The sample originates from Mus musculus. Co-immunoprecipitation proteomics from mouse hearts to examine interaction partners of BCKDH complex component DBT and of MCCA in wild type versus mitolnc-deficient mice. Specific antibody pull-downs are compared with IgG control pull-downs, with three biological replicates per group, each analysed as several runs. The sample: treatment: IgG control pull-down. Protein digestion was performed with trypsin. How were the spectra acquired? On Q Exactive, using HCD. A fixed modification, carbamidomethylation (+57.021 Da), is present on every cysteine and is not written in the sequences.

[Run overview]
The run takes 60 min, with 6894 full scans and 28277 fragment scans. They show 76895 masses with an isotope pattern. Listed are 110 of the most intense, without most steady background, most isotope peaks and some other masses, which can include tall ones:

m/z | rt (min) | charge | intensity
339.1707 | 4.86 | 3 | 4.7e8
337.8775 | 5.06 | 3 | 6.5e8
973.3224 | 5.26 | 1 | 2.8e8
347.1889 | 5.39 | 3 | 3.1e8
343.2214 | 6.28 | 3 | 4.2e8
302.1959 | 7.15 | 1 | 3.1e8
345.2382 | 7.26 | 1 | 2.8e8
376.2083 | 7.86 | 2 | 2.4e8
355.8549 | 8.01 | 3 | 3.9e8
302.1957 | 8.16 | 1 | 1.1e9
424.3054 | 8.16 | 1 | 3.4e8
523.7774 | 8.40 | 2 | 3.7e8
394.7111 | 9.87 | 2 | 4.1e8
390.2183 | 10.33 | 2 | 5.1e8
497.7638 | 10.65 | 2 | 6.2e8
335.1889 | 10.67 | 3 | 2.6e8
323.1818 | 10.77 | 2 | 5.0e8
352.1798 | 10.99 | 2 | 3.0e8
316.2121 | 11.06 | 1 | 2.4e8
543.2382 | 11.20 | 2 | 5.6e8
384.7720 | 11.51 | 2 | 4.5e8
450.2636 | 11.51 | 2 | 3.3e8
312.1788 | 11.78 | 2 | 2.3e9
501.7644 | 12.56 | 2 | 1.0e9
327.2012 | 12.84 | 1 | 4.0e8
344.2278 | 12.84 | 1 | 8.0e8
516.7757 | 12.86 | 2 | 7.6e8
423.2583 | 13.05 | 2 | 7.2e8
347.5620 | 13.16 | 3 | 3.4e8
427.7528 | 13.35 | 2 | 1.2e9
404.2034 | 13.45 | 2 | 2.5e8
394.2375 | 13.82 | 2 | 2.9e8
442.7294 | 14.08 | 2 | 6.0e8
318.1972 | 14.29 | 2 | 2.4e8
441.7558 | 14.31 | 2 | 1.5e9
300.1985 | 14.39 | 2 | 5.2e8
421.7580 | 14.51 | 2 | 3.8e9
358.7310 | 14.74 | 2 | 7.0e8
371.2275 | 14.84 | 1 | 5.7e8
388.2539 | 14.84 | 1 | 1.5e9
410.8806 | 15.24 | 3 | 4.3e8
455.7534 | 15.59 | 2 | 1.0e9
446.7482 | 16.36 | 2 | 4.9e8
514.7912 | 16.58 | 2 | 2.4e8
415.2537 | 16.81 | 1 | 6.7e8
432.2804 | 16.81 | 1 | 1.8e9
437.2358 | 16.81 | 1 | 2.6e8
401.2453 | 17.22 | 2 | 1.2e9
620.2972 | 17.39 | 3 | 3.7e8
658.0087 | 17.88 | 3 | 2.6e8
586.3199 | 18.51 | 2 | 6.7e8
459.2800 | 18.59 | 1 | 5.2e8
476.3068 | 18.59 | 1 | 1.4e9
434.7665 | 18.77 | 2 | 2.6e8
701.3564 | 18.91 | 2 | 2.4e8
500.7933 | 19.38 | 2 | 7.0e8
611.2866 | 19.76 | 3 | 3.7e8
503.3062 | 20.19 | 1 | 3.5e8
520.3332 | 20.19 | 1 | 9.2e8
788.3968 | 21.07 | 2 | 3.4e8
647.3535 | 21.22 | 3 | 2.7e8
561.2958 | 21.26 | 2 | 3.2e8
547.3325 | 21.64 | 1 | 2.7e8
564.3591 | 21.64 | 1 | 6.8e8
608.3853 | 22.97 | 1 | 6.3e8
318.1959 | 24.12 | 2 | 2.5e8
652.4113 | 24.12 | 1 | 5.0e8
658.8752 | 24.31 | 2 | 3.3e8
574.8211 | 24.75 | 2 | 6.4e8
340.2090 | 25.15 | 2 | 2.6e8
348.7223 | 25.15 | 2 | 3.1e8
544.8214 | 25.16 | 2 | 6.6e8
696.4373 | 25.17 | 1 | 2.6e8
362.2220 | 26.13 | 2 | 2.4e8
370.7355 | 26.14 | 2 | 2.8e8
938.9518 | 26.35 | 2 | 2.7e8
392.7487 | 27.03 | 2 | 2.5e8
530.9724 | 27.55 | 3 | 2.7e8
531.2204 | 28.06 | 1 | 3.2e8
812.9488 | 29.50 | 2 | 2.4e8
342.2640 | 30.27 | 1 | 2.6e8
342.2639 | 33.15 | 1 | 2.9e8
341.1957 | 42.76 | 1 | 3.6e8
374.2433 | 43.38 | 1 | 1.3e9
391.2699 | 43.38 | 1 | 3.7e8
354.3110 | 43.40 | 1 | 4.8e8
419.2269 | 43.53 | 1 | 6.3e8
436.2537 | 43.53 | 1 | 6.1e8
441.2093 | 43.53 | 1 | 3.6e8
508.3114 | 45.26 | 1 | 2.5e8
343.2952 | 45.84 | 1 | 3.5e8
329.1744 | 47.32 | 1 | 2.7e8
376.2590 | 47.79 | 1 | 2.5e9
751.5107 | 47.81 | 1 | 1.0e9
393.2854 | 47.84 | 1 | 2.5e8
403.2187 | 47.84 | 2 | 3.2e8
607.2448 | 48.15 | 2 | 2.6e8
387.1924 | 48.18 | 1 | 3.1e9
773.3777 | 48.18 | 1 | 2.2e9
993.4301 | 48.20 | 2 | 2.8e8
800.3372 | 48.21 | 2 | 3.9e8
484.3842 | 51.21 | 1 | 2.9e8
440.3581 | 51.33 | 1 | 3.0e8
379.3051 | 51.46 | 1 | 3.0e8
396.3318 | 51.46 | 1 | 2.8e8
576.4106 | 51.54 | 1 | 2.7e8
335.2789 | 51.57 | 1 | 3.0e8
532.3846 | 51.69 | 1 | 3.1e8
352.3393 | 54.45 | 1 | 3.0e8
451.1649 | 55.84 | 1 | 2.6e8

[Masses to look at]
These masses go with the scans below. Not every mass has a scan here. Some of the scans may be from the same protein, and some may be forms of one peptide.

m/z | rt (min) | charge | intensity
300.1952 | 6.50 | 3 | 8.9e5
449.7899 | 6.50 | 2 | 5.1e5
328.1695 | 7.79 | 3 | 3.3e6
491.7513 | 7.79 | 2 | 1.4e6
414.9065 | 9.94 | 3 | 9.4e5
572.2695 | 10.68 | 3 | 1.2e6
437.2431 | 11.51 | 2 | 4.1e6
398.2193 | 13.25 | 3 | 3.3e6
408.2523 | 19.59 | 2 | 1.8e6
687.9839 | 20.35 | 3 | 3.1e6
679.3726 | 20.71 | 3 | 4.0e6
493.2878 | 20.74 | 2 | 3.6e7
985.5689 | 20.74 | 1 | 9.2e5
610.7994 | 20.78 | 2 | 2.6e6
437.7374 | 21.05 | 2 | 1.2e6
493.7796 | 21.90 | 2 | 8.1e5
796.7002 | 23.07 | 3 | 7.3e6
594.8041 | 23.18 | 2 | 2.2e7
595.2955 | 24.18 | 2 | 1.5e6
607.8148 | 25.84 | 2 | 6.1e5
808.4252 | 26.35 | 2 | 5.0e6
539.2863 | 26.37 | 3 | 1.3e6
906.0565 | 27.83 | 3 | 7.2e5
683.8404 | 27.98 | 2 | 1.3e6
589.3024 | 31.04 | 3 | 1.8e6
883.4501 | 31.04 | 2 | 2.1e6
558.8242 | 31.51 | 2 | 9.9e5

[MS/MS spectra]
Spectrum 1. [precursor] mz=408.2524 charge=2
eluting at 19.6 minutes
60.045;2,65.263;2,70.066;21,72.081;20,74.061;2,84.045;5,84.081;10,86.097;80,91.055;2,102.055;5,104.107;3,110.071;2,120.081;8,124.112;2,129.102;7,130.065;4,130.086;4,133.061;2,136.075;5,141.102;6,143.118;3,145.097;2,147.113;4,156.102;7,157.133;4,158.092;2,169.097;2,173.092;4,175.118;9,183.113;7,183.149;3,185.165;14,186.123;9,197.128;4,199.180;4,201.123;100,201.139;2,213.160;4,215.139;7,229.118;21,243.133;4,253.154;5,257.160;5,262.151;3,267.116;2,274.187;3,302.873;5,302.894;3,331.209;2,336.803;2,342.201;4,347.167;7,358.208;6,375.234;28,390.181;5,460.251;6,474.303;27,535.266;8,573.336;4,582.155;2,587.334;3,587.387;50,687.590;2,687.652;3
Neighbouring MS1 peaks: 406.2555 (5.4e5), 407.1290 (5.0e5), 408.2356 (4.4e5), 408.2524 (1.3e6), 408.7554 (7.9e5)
Best match: LDLVISR, 0.50; or LDLVLSR, 0.50
The I/L forms fit the peaks equally well.
Protein: Glutamate receptor-interacting protein 1 (Grip1, Q925T6) (or a close relative)
Annotation (first sequence): 60.045 -> imm(S); 72.081 -> imm(V); 86.097 -> imm(L/I); 158.092 -> y1-NH3+; 175.118 -> y1+; 185.165 -> int LV-CO; 201.123 -> a2+; 213.160 -> int LV; 229.118 -> b2+; 262.151 -> y2+; 342.201 -> b3+; 358.208 -> y3-NH3+; 375.234 -> y3+; 474.303 -> y4+; 587.387 -> y5+

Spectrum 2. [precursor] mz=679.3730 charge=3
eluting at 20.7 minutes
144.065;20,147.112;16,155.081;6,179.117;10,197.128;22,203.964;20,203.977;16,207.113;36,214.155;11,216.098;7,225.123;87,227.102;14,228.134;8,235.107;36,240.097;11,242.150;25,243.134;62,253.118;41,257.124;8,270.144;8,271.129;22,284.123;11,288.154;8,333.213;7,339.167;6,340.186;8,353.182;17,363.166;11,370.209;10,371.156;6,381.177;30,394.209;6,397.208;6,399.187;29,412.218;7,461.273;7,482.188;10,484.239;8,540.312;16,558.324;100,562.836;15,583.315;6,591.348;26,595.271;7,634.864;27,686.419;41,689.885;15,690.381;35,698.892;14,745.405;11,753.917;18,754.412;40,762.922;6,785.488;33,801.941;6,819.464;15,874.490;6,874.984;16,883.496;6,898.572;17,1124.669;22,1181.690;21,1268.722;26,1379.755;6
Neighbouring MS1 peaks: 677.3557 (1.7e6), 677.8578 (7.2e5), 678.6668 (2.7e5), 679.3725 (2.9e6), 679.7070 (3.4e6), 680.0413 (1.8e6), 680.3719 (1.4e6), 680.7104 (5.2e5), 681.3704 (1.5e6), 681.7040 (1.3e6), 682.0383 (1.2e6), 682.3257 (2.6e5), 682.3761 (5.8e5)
Best match: (ac)-EVQLQQSGPELVKPGASVK, 0.99
Protein: Igh protein (Igh, Q2KHS9) (or a close relative)
Annotation: 144.065 -> a1+; 147.112 -> y1+; 155.081 -> int GP; 214.155 -> int QL-CO; 216.098 -> int QS; 227.102 -> int PE; 228.134 -> int VQ; 242.150 -> int QL; 243.134 -> a2+; 253.118 -> b2-H2O+; 257.124 -> int QQ; 271.129 -> b2+; 284.123 -> int GPE; 333.213 -> y3+; 340.186 -> int PEL; 370.209 -> int QLQ; 371.156 -> int SGPE; 381.177 -> b3-H2O+; 397.208 -> int GPEL; 399.187 -> b3+; 412.218 -> int PGASV; 461.273 -> y5+; 540.312 -> y6-H2O+; 558.324 -> y6+; 562.836 -> y11++; 591.348 -> y12++; 634.864 -> y13++; 686.419 -> y7+; 689.885 -> y14-H2O++; 690.381 -> y14-NH3++; 698.892 -> y14++; 753.917 -> y15-H2O++; 754.412 -> y15-NH3++; 762.922 -> y15++; 785.488 -> y8+; 819.464 -> y16++; 874.490 -> y17-H2O++; 874.984 -> y17-NH3++; 883.496 -> y17++; 898.572 -> y9+; 1124.669 -> y11+; 1181.690 -> y12+; 1268.722 -> y13+; 1379.755 -> y14-NH3+

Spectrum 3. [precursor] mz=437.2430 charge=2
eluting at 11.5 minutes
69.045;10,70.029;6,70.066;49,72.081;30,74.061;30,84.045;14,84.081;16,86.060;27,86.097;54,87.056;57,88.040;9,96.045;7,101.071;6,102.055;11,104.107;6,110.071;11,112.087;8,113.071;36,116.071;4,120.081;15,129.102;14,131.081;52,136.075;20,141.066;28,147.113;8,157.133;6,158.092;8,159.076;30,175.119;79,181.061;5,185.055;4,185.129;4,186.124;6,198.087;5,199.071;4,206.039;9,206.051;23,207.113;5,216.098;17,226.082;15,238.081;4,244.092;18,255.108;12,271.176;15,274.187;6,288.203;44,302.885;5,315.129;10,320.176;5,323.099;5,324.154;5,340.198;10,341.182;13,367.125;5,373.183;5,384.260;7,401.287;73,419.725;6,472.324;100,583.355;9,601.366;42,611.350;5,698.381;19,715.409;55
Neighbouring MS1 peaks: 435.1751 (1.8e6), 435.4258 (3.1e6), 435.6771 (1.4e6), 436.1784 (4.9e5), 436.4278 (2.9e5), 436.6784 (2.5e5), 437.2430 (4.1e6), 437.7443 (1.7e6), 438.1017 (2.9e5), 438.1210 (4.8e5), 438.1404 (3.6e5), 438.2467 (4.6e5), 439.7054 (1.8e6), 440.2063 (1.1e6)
Best match: GTNEALLR, 0.99
Protein: Peripherin (Prph, P15331)
Annotation: 74.061 -> imm(T); 84.045 -> imm(E-H2O); 86.097 -> imm(L/I); 87.056 -> imm(N); 102.055 -> imm(E); 112.087 -> imm(R-NH3); 131.081 -> a2+; 141.066 -> b2-H2O+; 157.133 -> int AL-CO; 158.092 -> y1-NH3+; 159.076 -> b2+; 175.119 -> y1+; 185.129 -> int AL; 198.087 -> int TN-H2O; 216.098 -> int TN; 226.082 -> int NE-H2O; 244.092 -> int NE; 255.108 -> b3-H2O+; 271.176 -> y2-NH3+; 288.203 -> y2+; 315.129 -> int NEA; 384.260 -> y3-NH3+; 401.287 -> y3+; 472.324 -> y4+; 583.355 -> y5-H2O+; 601.366 -> y5+; 698.381 -> y6-NH3+; 715.409 -> y6+

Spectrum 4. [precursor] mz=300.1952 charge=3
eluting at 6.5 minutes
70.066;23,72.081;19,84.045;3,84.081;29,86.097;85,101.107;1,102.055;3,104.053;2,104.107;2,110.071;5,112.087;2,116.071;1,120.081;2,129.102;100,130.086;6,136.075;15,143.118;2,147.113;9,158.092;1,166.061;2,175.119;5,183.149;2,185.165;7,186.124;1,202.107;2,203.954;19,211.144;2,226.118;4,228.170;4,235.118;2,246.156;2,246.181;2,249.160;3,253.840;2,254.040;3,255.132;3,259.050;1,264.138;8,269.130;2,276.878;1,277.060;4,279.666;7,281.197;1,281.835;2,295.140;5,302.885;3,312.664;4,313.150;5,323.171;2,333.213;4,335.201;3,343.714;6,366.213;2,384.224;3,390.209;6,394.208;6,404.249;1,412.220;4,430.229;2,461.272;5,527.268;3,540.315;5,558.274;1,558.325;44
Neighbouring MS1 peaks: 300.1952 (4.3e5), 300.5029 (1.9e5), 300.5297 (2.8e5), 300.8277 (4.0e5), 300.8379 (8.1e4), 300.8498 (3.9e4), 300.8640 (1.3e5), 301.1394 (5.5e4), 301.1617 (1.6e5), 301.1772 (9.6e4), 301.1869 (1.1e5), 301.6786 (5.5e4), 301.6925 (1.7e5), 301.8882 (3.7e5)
Against scan 2, this peptide measures about 1137.53 Da lighter. Shared peaks include that scan's y1+, y3+, y5+ and y6+.
Best match: LVKPGASVK, 0.99
Protein: Igh protein (Igh, Q6PJB2) (or a close relative)
Annotation: 70.066 -> imm(P); 72.081 -> imm(V); 84.081 -> imm(K-NH3); 86.097 -> imm(L/I); 101.107 -> imm(K); 129.102 -> y1-H2O+; 130.086 -> y1-NH3+; 147.113 -> y1+; 185.165 -> a2+; 211.144 -> b4-NH3++; 226.118 -> int PGA; 228.170 -> y2-H2O+; 246.181 -> y2+; 279.666 -> y6++; 313.150 -> int PGAS; 333.213 -> y3+; 335.201 -> y7-NH3++; 343.714 -> y7++; 404.249 -> y4+; 412.220 -> int PGASV; 461.272 -> y5+; 540.315 -> y6-H2O+; 558.325 -> y6+

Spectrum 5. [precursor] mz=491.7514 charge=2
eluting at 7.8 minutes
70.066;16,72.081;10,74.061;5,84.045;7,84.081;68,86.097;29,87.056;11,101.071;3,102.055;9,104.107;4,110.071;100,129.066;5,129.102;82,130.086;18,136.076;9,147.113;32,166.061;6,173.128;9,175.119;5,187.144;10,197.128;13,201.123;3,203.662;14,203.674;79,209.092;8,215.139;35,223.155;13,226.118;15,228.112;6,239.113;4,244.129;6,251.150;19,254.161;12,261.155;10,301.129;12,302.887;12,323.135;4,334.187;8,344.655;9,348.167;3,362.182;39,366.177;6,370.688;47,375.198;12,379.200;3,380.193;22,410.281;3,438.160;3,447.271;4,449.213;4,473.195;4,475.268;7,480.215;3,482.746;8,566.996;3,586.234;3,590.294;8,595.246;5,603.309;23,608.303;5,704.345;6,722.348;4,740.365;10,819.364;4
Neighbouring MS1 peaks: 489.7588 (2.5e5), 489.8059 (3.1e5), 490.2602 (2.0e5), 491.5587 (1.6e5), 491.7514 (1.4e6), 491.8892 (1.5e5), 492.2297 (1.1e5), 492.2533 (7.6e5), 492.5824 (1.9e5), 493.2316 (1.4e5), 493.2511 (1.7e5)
Best match: ELHLDNNK, 0.99
Protein: Biglycan (Bgn, P28653) (or a close relative)
Annotation: 84.045 -> imm(E-H2O); 84.081 -> imm(K-NH3); 86.097 -> imm(L/I); 87.056 -> imm(N); 102.055 -> a1+; 110.071 -> imm(H); 129.102 -> y1-H2O+; 130.086 -> y1-NH3+; 147.113 -> y1+; 215.139 -> a2+; 223.155 -> int LH-CO; 244.129 -> y2-NH3+; 251.150 -> int LH; 261.155 -> y2+; 362.182 -> b3-H2O+; 366.177 -> int HLD; 370.688 -> y6++; 375.198 -> y3+; 380.193 -> b3+; 473.195 -> y4-NH3+; 475.268 -> b4-H2O+; 482.746 -> precursor-H2O++; 590.294 -> b5-H2O+; 603.309 -> y5+; 608.303 -> b5+; 722.348 -> b6+; 740.365 -> y6+; 819.364 -> b7-NH3+

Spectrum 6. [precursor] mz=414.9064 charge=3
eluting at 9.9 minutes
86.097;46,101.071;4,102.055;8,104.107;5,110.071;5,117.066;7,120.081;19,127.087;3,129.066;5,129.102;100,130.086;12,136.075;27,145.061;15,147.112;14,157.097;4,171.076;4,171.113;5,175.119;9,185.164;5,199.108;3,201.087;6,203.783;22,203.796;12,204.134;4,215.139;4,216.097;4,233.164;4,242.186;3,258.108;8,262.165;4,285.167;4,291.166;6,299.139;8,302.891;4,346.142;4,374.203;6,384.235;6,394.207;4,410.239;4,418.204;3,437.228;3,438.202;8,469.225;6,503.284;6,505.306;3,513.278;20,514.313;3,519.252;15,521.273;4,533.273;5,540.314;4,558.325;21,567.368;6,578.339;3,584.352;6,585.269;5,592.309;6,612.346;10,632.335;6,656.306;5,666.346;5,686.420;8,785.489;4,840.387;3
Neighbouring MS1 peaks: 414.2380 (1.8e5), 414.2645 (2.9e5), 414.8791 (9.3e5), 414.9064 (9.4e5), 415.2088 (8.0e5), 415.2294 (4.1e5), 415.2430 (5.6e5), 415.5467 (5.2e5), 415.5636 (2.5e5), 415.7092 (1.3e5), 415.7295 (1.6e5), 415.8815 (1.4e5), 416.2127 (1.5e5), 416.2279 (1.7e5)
Best match: SGAELVKPGASVK, 0.99
Protein: Igh protein (Igh, Q6PJB2)
Annotation: 86.097 -> imm(L/I); 102.055 -> imm(E); 117.066 -> a2+; 129.102 -> y1-H2O+; 130.086 -> y1-NH3+; 145.061 -> b2+; 147.112 -> y1+; 216.097 -> b3+; 258.108 -> int GAE; 505.306 -> y10-H2O++; 514.313 -> y10++; 540.314 -> y6-H2O+; 558.325 -> y6+; 578.339 -> y12++; 686.420 -> y7+; 785.489 -> y8+

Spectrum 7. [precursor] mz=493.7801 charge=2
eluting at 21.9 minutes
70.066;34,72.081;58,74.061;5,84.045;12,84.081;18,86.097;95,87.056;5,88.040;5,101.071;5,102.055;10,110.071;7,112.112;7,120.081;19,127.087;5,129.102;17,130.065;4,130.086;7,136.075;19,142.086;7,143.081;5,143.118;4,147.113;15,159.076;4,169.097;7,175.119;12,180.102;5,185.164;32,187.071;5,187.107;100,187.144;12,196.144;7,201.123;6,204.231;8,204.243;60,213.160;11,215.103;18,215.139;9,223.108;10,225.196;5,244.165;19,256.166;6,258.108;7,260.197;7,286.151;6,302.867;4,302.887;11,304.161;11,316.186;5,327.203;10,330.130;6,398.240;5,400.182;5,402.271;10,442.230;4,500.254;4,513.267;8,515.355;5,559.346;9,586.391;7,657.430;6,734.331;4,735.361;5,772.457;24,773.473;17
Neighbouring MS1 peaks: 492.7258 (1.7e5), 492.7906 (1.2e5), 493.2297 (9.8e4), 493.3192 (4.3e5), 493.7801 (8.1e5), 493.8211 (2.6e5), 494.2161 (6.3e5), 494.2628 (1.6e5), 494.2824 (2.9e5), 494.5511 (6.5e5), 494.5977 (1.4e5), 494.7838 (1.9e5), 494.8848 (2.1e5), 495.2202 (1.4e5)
Best match: DVN(deam)AAIAAIK, 0.95
Protein: Tubulin alpha-4A chain (Tuba4a, P68368)
Annotation: 72.081 -> imm(V); 84.081 -> imm(K-NH3); 86.097 -> imm(L/I); 88.040 -> a1+; 129.102 -> y1-H2O+; 130.086 -> y1-NH3+; 143.081 -> int AA; 147.113 -> y1+; 159.076 -> int N(deam)A-CO; 187.071 -> int N(deam)A; 187.107 -> a2+; 215.103 -> b2+; 256.166 -> int AAI; 258.108 -> int N(deam)AA; 260.197 -> y2+; 327.203 -> int AAIA; 330.130 -> b3+; 402.271 -> y4+; 515.355 -> y5+; 586.391 -> y6+; 657.430 -> y7+; 772.457 -> y8+

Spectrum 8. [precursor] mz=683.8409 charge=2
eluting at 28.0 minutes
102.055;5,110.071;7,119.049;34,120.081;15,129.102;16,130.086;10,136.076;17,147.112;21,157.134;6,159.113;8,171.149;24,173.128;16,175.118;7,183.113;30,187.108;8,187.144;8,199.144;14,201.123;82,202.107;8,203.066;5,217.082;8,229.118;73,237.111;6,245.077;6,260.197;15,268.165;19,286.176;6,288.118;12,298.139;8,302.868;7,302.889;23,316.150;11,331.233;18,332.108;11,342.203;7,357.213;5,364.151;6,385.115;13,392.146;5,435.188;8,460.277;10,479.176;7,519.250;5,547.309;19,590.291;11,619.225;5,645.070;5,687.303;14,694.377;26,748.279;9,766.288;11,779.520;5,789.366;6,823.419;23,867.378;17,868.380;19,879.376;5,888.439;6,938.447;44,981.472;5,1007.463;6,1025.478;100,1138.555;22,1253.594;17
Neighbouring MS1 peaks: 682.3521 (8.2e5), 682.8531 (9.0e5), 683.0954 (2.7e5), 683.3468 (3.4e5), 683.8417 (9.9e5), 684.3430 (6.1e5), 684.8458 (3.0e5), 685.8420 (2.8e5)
Best match: LDISDEFSEAIK, 0.99
Protein: EH domain-containing protein 4 (Ehd4, Q9EQP2)
Annotation: 102.055 -> imm(E); 120.081 -> imm(F); 129.102 -> y1-H2O+; 130.086 -> y1-NH3+; 147.112 -> y1+; 201.123 -> a2+; 203.066 -> int SD; 217.082 -> int SE; 229.118 -> b2+; 245.077 -> int DE; 260.197 -> y2+; 288.118 -> int SEA; 298.139 -> int DIS-H2O; 316.150 -> int DIS; 331.233 -> y3+; 332.108 -> int SDE; 342.203 -> b3+; 364.151 -> int EFS; 392.146 -> int DEF; 435.188 -> int FSEA; 460.277 -> y4+; 479.176 -> int SDEF; 547.309 -> y5+; 694.377 -> y6+; 823.419 -> y7+; 938.447 -> y8+; 1007.463 -> y9-H2O+; 1025.478 -> y9+; 1138.555 -> y10+; 1253.594 -> y11+

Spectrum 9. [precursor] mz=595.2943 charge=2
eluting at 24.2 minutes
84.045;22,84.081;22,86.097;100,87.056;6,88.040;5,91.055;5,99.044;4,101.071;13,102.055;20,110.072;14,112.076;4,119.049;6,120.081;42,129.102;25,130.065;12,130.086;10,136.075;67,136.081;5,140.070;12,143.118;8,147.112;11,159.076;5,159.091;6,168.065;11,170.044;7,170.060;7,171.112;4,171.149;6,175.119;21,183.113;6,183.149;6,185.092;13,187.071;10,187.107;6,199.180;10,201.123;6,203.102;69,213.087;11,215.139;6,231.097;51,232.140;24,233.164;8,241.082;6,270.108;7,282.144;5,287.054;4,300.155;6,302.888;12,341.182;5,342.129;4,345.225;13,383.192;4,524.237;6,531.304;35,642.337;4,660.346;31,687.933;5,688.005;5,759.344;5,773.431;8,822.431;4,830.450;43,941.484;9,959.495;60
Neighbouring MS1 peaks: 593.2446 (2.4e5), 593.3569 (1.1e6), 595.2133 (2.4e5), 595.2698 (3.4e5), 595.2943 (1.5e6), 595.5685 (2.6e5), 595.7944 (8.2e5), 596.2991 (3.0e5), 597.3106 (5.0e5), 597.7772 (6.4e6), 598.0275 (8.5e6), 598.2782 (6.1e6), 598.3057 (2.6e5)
Best match: TEQ(deam)GLEWIGR, 0.99
Protein: Immunoglobulin heavy variable 14-2 (Ighv14-2, A0A075B5R7)
Annotation: 84.045 -> imm(E-H2O); 86.097 -> imm(L/I); 102.055 -> imm(E); 143.118 -> int GL-CO; 159.076 -> int Q(deam)G-CO; 159.091 -> imm(W); 171.112 -> int GL; 175.119 -> y1+; 187.071 -> int Q(deam)G; 203.102 -> a2+; 213.087 -> b2-H2O+; 231.097 -> b2+; 232.140 -> y2+; 300.155 -> int Q(deam)GL; 342.129 -> b3-H2O+; 345.225 -> y3+; 531.304 -> y4+; 642.337 -> y5-H2O+; 660.346 -> y5+; 773.431 -> y6+; 830.450 -> y7+; 941.484 -> y8-H2O+; 959.495 -> y8+

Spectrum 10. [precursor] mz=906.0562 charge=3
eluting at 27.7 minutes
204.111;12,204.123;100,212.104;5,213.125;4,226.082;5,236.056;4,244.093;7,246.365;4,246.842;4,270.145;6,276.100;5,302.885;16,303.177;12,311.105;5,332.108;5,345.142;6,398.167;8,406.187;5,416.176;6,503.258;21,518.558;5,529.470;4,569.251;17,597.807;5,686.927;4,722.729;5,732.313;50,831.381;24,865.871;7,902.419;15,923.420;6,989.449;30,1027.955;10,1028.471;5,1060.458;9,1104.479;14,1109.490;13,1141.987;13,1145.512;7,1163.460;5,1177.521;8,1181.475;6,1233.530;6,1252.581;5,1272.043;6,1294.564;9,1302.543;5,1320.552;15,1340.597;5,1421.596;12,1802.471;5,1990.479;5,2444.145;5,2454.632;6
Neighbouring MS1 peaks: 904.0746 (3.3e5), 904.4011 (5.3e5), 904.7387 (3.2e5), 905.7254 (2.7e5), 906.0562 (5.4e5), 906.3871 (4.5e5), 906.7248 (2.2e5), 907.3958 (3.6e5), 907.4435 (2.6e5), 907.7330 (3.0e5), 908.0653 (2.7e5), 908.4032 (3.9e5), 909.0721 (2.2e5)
Best match: SSSTAYM(ox)ELSSLTSEDSAVYYCAR with a sodium ion in place of a proton (+21.982 Da); the site is not settled, 0.90
Protein: Igh protein (Igh, Q6PJB2)
Annotation: 244.093 -> b3-H2O+; 311.105 -> int YM(ox); 332.108 -> int SED; 345.142 -> b4-H2O+; 406.187 -> y3+; 416.176 -> b5-H2O+; 569.251 -> y4+; 732.313 -> y5+; 831.381 -> y6+; 902.419 -> y7+; 989.449 -> y8+; 1060.458 -> y18++; 1104.479 -> y9+; 1141.987 -> y19++; 1233.530 -> y10+; 1302.543 -> y11-H2O+; 1320.552 -> y11+; 1421.596 -> y12+

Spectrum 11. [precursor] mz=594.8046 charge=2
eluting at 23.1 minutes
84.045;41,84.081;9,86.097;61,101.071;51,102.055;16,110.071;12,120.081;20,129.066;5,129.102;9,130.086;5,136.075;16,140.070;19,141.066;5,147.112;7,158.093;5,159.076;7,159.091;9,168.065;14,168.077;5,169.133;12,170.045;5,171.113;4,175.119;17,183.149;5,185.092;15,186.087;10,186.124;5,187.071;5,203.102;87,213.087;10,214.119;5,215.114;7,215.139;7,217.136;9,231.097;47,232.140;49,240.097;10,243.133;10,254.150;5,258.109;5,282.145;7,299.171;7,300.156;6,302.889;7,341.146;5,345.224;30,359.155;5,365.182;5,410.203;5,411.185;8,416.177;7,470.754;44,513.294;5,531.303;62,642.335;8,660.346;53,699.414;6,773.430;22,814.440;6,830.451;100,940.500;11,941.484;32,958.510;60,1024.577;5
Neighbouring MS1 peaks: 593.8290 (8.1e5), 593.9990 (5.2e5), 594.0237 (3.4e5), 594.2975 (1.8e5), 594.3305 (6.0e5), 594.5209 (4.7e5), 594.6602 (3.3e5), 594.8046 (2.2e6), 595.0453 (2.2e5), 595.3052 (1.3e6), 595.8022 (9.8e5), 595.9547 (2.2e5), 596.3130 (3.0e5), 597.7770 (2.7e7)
Compared with scan 9, the neutral mass is about 0.98 Da lighter. Recurring here: that scan's b2+, y1+, y2+, y3+, y4+, y5+, y6+ and y7+. Moved by the same mass: that scan's y8+ to 958.510.
Best match: TEQGLEWIGR, 0.99
Protein: Immunoglobulin heavy variable 14-2 (Ighv14-2, A0A075B5R7)
Annotation: 84.045 -> imm(E-H2O); 86.097 -> imm(L/I); 101.071 -> imm(Q); 102.055 -> imm(E); 158.093 -> y1-NH3+; 159.091 -> imm(W); 171.113 -> int GL; 175.119 -> y1+; 186.087 -> int QG; 203.102 -> a2+; 213.087 -> b2-H2O+; 215.114 -> y2-NH3+; 215.139 -> int LE-CO; 231.097 -> b2+; 232.140 -> y2+; 240.097 -> int EQ-H2O; 243.133 -> int LE; 258.109 -> int EQ; 282.145 -> int GLE-H2O; 299.171 -> int QGL; 300.156 -> int GLE; 341.146 -> b3-H2O+; 345.224 -> y3+; 359.155 -> b3+; 416.177 -> b4+; 470.754 -> y8-H2O++; 513.294 -> y4-H2O+; 531.303 -> y4+; 642.335 -> y5-H2O+; 660.346 -> y5+; 773.430 -> y6+; 830.451 -> y7+; 940.500 -> y8-H2O+; 941.484 -> y8-NH3+; 958.510 -> y8+

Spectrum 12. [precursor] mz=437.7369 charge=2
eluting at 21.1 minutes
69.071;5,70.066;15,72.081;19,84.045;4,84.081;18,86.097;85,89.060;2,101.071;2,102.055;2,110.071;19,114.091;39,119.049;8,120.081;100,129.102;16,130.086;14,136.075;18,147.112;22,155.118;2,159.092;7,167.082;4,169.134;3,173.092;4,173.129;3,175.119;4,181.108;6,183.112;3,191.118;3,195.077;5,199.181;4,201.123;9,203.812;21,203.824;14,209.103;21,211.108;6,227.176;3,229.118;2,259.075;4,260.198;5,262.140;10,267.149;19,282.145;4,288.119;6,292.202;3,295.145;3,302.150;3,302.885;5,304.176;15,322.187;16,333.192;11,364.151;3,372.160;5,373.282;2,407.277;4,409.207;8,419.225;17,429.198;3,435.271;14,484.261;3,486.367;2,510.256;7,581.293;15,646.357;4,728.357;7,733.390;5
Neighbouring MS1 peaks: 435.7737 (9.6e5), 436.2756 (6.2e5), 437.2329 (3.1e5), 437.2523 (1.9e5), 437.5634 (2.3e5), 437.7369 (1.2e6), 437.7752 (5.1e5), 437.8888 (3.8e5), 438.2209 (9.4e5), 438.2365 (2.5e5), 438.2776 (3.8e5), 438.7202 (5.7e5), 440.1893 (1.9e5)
Best match: (ac)-VSAEIWK, 0.35; or (ac)-VSAELWK, 0.35; or anything else, 0.30
The I/L forms fit the peaks equally well.
Protein: Igh protein (Igh, Q2KHS9), if the peptide is right
Annotation (first sequence): 72.081 -> imm(V); 84.045 -> imm(E-H2O); 84.081 -> imm(K-NH3); 86.097 -> imm(L/I); 102.055 -> imm(E); 114.091 -> a1+; 129.102 -> y1-H2O+; 130.086 -> y1-NH3+; 147.112 -> y1+; 159.092 -> imm(W); 201.123 -> a2+; 211.108 -> b2-H2O+; 229.118 -> b2+; 282.145 -> b3-H2O+; 288.119 -> int SAE; 333.192 -> y2+; 429.198 -> b4+; 646.357 -> y5+; 728.357 -> b6+; 733.390 -> y6+

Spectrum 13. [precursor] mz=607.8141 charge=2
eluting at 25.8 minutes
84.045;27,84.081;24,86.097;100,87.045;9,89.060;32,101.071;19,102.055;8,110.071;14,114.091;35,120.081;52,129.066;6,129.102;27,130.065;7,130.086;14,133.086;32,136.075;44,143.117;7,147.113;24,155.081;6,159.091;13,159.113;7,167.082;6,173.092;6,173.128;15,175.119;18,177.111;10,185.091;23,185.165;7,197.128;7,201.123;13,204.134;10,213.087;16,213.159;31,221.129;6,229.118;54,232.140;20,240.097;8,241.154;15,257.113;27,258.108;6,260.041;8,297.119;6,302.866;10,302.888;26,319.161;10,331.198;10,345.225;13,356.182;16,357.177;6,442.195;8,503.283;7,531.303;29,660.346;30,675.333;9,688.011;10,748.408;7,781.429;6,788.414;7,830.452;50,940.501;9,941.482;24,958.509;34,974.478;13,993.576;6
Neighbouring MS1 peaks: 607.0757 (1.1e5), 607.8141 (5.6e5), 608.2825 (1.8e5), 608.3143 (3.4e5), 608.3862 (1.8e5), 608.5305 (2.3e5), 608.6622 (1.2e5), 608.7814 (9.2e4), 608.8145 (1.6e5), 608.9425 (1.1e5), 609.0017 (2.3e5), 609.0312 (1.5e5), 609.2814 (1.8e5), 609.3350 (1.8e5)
Relative to scan 11, this peptide measures about 26.02 Da heavier. The peaks in common include scan 11's y1+, y2+, y3+, y4+, y5+, y7+ and y8+. Moved by the same mass: scan 11's b2+ to 257.113, b4+ to 442.195.
Best match: (+26)-TEQGLEWIGR, 0.75; or anything else, 0.25
Protein: Immunoglobulin heavy variable 14-2 (Ighv14-2, A0A075B5R7), if the peptide is right
Annotation: 84.045 -> imm(E-H2O); 86.097 -> imm(L/I); 101.071 -> imm(Q); 102.055 -> imm(E); 159.091 -> imm(W); 175.119 -> y1+; 229.118 -> a2+; 232.140 -> y2+; 257.113 -> b2+; 345.225 -> y3+; 357.177 -> a3+; 442.195 -> b4+; 531.303 -> y4+; 660.346 -> y5+; 830.452 -> y7+; 940.501 -> y8-H2O+; 941.482 -> y8-NH3+; 958.509 -> y8+

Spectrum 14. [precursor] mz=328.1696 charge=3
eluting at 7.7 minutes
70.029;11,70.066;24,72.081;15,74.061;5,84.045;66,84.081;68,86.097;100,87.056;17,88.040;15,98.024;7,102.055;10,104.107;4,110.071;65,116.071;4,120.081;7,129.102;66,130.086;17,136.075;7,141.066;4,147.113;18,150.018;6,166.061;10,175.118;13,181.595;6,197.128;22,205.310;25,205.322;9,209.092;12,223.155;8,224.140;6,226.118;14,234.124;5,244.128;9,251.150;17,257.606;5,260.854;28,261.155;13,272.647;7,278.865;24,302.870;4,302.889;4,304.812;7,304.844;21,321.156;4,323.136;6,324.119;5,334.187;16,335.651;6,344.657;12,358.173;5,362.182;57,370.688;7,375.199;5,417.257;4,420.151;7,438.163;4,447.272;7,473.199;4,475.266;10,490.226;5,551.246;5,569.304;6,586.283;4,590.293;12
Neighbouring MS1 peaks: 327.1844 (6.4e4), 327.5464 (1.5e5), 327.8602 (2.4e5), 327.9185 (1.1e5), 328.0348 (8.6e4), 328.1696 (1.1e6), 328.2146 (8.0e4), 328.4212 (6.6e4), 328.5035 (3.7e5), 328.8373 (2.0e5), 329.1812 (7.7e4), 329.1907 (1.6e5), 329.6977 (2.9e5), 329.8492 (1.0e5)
Same neutral mass as scan 5, in a different charge state and at about the same time. Recurring here: scan 5's y1+, y2+, y3+ and y6++.
Best match: ELHLDNNK, 0.99
Protein: Biglycan (Bgn, P28653) (or a close relative)
Annotation: 74.061 -> y1++; 84.045 -> imm(E-H2O); 84.081 -> imm(K-NH3); 86.097 -> imm(L/I); 87.056 -> imm(N); 88.040 -> imm(D); 102.055 -> a1+; 110.071 -> imm(H); 129.102 -> y1-H2O+; 130.086 -> y1-NH3+; 147.113 -> y1+; 181.595 -> b3-H2O++; 244.128 -> y2-NH3+; 261.155 -> y2+; 358.173 -> y3-NH3+; 362.182 -> b3-H2O+; 370.688 -> y6++; 375.199 -> y3+; 473.199 -> y4-NH3+; 475.266 -> b4-H2O+; 490.226 -> y4+; 586.283 -> y5-NH3+; 590.293 -> b5-H2O+

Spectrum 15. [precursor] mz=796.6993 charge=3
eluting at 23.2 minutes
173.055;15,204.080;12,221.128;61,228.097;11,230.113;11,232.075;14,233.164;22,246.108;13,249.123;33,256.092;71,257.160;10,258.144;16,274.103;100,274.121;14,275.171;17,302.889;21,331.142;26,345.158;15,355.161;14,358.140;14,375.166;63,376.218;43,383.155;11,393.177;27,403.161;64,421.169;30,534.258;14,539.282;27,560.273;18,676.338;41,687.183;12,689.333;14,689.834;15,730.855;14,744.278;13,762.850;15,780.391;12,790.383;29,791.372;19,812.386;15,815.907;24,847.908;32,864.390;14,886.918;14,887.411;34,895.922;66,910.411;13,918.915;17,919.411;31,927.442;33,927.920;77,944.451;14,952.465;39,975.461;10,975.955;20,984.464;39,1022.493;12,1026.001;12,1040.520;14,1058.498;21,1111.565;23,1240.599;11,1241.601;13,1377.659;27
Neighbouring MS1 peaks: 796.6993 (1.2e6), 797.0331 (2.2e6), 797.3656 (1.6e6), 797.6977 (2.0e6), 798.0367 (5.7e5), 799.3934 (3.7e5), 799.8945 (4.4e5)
Best match: no peptide assigned

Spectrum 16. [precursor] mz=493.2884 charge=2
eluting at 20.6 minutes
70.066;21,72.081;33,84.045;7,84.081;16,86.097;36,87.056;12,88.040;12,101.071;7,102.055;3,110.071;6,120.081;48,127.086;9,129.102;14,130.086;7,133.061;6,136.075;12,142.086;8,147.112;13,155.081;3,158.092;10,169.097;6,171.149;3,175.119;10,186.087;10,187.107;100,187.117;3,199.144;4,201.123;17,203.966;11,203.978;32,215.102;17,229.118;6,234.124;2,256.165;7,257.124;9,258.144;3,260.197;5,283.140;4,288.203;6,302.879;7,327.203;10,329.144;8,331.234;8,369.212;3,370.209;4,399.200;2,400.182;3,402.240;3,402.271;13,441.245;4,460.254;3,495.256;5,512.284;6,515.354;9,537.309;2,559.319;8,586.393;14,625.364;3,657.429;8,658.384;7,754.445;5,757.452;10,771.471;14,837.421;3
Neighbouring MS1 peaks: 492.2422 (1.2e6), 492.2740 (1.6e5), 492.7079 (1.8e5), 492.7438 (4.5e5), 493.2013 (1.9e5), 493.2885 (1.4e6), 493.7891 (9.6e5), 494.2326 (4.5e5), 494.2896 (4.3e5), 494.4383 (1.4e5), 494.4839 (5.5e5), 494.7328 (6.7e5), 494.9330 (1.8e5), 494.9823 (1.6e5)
Compared with scan 7, the neutral mass is about 0.98 Da lighter. Recurring here: that scan's b2+, y1+, y2+, y4+, y5+, y6+ and y7+. Moved by the same mass: that scan's b3+ to 329.144, y8+ to 771.471.
Best match: DVNAAIAAIK, 0.99
Protein: Tubulin alpha-4A chain (Tuba4a, P68368)
Annotation: 72.081 -> imm(V); 84.081 -> imm(K-NH3); 86.097 -> imm(L/I); 87.056 -> imm(N); 88.040 -> a1+; 129.102 -> y1-H2O+; 130.086 -> y1-NH3+; 147.112 -> y1+; 158.092 -> int NA-CO; 186.087 -> int NA; 187.107 -> a2+; 215.102 -> b2+; 256.165 -> int AAI; 257.124 -> int NAA; 260.197 -> y2+; 327.203 -> int AAIA; 329.144 -> b3+; 331.234 -> y3+; 370.209 -> int NAAI; 400.182 -> b4+; 402.271 -> y4+; 515.354 -> y5+; 586.393 -> y6+; 657.429 -> y7+; 754.445 -> y8-NH3+; 771.471 -> y8+

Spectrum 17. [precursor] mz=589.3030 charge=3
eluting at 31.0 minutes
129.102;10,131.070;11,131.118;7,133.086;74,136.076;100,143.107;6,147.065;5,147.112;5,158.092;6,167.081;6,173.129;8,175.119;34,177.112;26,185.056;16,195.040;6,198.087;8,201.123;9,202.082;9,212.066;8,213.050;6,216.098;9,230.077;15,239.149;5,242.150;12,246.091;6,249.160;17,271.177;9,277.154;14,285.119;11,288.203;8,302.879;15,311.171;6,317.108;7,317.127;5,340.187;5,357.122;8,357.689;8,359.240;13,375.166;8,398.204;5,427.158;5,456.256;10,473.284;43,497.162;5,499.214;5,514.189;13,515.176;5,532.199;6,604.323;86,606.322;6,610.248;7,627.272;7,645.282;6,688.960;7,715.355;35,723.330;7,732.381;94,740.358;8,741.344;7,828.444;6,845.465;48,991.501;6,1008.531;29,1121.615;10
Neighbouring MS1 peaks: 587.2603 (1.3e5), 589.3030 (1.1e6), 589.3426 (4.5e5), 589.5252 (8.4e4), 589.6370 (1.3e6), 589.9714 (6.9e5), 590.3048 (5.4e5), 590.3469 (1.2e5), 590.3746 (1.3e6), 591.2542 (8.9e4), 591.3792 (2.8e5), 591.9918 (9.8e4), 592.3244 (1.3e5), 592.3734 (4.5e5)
Best match: DNSQSILYLQMNALR, 0.99
Protein: Igh protein (Igh, I6L985)
Annotation: 136.076 -> imm(Y); 158.092 -> y1-NH3+; 173.129 -> int SI-CO; 175.119 -> y1+; 198.087 -> int SQ-H2O; 201.123 -> int SI; 202.082 -> a2+; 212.066 -> b2-H2O+; 213.050 -> b2-NH3+; 216.098 -> int SQ; 230.077 -> b2+; 242.150 -> int LQ; 246.091 -> int MN; 249.160 -> int LY-CO; 271.177 -> y2-NH3+; 277.154 -> int LY; 288.203 -> y2+; 317.108 -> b3+; 317.127 -> int MNA; 359.240 -> y3+; 427.158 -> b4-H2O+; 456.256 -> y4-NH3+; 473.284 -> y4+; 514.189 -> b5-H2O+; 515.176 -> b5-NH3+; 532.199 -> b5+; 604.323 -> y5+; 627.272 -> b6-H2O+; 645.282 -> b6+; 715.355 -> y6-NH3+; 732.381 -> y6+; 740.358 -> b7-H2O+; 741.344 -> b7-NH3+; 828.444 -> y7-NH3+; 845.465 -> y7+; 991.501 -> y8-NH3+; 1008.531 -> y8+; 1121.615 -> y9+

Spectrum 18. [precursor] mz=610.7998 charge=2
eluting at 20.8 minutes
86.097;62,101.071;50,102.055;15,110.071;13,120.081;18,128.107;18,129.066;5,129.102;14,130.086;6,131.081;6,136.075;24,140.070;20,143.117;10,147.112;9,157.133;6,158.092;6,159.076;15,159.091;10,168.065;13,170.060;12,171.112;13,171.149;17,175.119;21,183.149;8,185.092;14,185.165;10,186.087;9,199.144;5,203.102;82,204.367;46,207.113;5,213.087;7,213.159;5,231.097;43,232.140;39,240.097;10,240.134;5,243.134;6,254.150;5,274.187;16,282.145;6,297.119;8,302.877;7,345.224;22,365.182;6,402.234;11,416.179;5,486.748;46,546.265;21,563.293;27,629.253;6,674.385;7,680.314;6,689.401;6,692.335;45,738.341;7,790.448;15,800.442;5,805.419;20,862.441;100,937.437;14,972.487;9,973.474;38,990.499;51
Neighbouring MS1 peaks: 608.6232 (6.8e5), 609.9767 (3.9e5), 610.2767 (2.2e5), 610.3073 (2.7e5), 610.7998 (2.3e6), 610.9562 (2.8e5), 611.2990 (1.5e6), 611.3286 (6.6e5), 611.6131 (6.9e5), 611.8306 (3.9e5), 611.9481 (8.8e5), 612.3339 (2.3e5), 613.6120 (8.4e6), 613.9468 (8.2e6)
Relative to scan 11, this peptide measures about 31.99 Da heavier. Shared peaks include that scan's b2+, b4+, y1+, y2+ and y3+. Moved by the same mass: that scan's y4+ to 563.293, y5+ to 692.335, y6+ to 805.419, y7+ to 862.441, y8+ to 990.499.
Best match: TEQGLEW(diox)IGR, 0.90
Protein: Immunoglobulin heavy variable 14-2 (Ighv14-2, A0A075B5R7)
Annotation: 86.097 -> imm(L/I); 101.071 -> imm(Q); 102.055 -> imm(E); 143.117 -> int GL-CO; 158.092 -> y1-NH3+; 159.091 -> imm(W); 171.112 -> int GL; 175.119 -> y1+; 186.087 -> int QG; 203.102 -> a2+; 213.087 -> b2-H2O+; 231.097 -> b2+; 232.140 -> y2+; 243.134 -> int LE; 345.224 -> y3+; 416.179 -> b4+; 486.748 -> y8-H2O++; 546.265 -> y4-NH3+; 563.293 -> y4+; 692.335 -> y5+; 805.419 -> y6+; 862.441 -> y7+; 972.487 -> y8-H2O+; 973.474 -> y8-NH3+; 990.499 -> y8+

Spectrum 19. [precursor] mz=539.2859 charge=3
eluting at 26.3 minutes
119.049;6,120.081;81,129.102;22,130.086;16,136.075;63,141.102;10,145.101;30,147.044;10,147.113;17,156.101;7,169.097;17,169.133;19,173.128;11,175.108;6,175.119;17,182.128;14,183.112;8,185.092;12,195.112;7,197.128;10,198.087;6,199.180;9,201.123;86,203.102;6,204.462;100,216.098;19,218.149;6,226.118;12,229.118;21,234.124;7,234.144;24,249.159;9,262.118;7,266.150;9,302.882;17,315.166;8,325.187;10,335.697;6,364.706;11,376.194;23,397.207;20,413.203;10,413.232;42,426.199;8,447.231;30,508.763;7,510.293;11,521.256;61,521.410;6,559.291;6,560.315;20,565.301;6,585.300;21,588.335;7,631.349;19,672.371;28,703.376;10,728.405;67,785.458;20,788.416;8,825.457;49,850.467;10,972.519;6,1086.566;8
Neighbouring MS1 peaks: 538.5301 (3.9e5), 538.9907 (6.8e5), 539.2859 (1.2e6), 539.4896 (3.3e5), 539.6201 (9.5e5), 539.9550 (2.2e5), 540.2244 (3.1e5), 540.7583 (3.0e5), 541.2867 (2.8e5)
Best match: DITTVNFPPALASGGR, 0.99
Protein: Igh protein (Igh, Q2KHS9)
Annotation: 120.081 -> imm(F); 175.119 -> y1+; 198.087 -> int ASG-H2O; 201.123 -> a2+; 216.098 -> int ASG; 229.118 -> b2+; 266.150 -> int PPA; 315.166 -> int TVN; 364.706 -> y8++; 376.194 -> y4+; 413.203 -> b4-H2O+; 413.232 -> y9++; 447.231 -> y5+; 560.315 -> y6+; 631.349 -> y7+; 728.405 -> y8+; 825.457 -> y9+; 972.519 -> y10+; 1086.566 -> y11+

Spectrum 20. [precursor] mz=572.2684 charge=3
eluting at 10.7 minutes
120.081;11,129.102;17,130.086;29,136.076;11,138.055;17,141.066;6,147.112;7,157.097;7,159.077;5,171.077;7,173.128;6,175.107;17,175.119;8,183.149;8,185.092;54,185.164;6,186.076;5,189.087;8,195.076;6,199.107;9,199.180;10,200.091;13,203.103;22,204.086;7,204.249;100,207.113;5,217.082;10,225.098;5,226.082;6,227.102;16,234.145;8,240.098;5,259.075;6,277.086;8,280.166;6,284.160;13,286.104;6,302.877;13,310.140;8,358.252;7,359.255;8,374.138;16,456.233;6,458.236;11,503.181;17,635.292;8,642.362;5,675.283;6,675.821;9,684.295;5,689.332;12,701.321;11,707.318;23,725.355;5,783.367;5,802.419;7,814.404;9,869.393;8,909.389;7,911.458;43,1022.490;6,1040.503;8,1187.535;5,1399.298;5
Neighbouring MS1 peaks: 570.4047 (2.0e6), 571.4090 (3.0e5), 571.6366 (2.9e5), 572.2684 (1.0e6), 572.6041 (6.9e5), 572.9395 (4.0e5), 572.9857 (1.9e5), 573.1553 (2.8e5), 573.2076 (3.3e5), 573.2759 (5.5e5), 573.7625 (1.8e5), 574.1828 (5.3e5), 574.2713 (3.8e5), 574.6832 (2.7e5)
Best match: TTVPEM(ox)EPLQDSHSK, 0.99
Protein: Peripherin (Prph, P15331)
Annotation: 129.102 -> y1-H2O+; 130.086 -> y1-NH3+; 147.112 -> y1+; 175.107 -> a2+; 185.092 -> b2-H2O+; 203.103 -> b2+; 234.145 -> y2+; 284.160 -> b3-H2O+; 374.138 -> int PEM(ox); 456.233 -> y8++; 458.236 -> y4+; 503.181 -> int PEM(ox)E; 684.295 -> y6-NH3+; 701.321 -> y6+; 707.318 -> y12++; 814.404 -> y7+; 911.458 -> y8+; 1022.490 -> y9-H2O+; 1040.503 -> y9+; 1187.535 -> y10+

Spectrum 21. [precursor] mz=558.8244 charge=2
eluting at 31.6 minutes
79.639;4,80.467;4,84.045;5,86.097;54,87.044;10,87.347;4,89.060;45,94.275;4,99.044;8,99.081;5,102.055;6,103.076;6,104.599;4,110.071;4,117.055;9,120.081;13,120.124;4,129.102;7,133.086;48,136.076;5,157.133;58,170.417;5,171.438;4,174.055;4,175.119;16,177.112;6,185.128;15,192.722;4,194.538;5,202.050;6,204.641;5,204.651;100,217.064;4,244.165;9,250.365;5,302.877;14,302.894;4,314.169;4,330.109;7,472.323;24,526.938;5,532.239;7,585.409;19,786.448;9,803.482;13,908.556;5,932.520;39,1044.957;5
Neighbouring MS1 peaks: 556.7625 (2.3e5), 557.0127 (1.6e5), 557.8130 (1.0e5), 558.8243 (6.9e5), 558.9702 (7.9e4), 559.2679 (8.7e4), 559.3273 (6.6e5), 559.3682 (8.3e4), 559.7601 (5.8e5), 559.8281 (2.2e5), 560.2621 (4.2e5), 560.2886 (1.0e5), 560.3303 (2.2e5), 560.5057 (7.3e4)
Best match: ALEW(diox)LALIR, 0.90
Protein: a variant or close relative of Igh protein (Igh, I6L985)
Annotation: 84.045 -> imm(E-H2O); 86.097 -> imm(L/I); 102.055 -> imm(E); 157.133 -> a2+; 175.119 -> y1+; 185.128 -> b2+; 314.169 -> b3+; 472.323 -> y4+; 532.239 -> b4+; 585.409 -> y5+; 786.448 -> y6-NH3+; 803.482 -> y6+; 932.520 -> y7+

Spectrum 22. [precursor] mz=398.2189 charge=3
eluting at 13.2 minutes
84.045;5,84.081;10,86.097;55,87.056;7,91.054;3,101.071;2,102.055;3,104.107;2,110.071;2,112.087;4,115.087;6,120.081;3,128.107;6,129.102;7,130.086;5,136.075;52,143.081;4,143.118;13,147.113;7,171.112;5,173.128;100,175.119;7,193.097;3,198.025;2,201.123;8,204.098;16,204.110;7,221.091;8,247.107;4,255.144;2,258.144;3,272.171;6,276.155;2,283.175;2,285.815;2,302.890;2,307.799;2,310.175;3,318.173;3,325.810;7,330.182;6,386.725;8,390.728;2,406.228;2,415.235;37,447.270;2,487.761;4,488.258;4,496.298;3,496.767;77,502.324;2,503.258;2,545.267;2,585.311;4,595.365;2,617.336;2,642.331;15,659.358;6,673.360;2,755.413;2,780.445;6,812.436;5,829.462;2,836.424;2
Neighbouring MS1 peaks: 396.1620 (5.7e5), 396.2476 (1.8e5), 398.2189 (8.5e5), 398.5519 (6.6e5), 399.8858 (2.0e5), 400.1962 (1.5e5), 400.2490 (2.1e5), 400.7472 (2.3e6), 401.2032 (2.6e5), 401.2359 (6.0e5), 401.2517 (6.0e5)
Best match: SLYGLGSSRPR, 0.99
Protein: Keratin, type II cytoskeletal 7 (Krt7, Q9DCV7) (or a close relative)
Annotation: 86.097 -> imm(L/I); 112.087 -> imm(R-NH3); 136.075 -> imm(Y); 143.118 -> int GL-CO; 171.112 -> int GL; 173.128 -> a2+; 175.119 -> y1+; 193.097 -> int YG-CO; 201.123 -> b2+; 221.091 -> int YG; 255.144 -> y2-NH3+; 258.144 -> int LGS; 272.171 -> y2+; 330.182 -> y6++; 386.725 -> y7++; 406.228 -> y8-H2O++; 415.235 -> y8++; 487.761 -> y9-H2O++; 488.258 -> y9-NH3++; 496.767 -> y9++; 585.311 -> y5-NH3+; 642.331 -> y6-NH3+; 659.358 -> y6+; 755.413 -> y7-NH3+; 812.436 -> y8-NH3+; 829.462 -> y8+

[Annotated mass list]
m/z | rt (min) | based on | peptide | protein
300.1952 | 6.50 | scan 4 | LVKPGASVK | Igh (or a close relative)
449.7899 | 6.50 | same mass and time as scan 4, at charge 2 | LVKPGASVK | Igh (or a close relative)
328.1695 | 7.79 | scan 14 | ELHLDNNK | Bgn (or a close relative)
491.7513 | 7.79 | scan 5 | ELHLDNNK | Bgn (or a close relative)
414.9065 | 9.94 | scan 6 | SGAELVKPGASVK | Igh
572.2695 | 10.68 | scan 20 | TTVPEM(ox)EPLQDSHSK | Prph
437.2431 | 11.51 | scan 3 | GTNEALLR | Prph
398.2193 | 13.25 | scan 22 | SLYGLGSSRPR | Krt7 (or a close relative)
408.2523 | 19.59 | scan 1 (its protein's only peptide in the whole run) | LDLVISR (I or L uncertain) | Grip1 (or a close relative) (rests on one peptide)
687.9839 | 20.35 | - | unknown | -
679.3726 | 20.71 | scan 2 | (ac)-EVQLQQSGPELVKPGASVK | Igh (or a close relative)
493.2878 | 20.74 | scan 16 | DVNAAIAAIK | Tuba4a
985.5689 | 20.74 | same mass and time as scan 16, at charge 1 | DVNAAIAAIK | Tuba4a
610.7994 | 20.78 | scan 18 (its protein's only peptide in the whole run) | TEQGLEW(diox)IGR | Ighv14-2 (rests on one peptide)
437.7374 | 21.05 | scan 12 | (ac)-VSAEIWK (only a guess) | Igh, if the peptide is right
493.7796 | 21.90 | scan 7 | DVN(deam)AAIAAIK | Tuba4a
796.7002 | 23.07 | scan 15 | unknown | -
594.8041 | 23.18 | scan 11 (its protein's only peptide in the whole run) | TEQGLEWIGR | Ighv14-2 (rests on one peptide)
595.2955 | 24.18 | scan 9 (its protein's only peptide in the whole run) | TEQ(deam)GLEWIGR | Ighv14-2 (rests on one peptide)
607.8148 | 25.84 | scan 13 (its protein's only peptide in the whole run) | (+26)-TEQGLEWIGR (uncertain) | Ighv14-2, if the peptide is right (rests on one peptide)
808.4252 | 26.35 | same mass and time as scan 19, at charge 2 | DITTVNFPPALASGGR | Igh
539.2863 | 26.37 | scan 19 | DITTVNFPPALASGGR | Igh
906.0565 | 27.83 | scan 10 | SSSTAYM(ox)ELSSLTSEDSAVYYCAR and a sodium ion in place of a proton (+21.982 Da), position not fixed by the fragments | Igh
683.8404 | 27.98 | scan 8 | LDISDEFSEAIK | Ehd4
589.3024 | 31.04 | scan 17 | DNSQSILYLQMNALR | Igh
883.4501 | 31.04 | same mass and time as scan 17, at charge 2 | DNSQSILYLQMNALR | Igh
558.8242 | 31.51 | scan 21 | ALEW(diox)LALIR | a variant or close relative of Igh

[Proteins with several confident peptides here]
- Scans 2 and 19: 2 peptides of Igh protein (Igh, Q2KHS9). These scans cover residues 20-38 and 188-203 of its 486 residues. 1 of the peptides could also come from a close relative. Scan 12 may belong here too.
- Scans 3 and 20: 2 peptides of Peripherin (Prph, P15331). These scans cover residues 335-342 and 425-439 of its 475 residues.
- Scans 4, 6 and 10: 3 peptides of Igh protein (Igh, Q6PJB2). These scans cover residues 26-38 and 94-117 of its 465 residues. 1 of the peptides could also come from a close relative.
- Scans 17 and 21: 2 peptides of Igh protein (Igh, I6L985) or of its close relatives.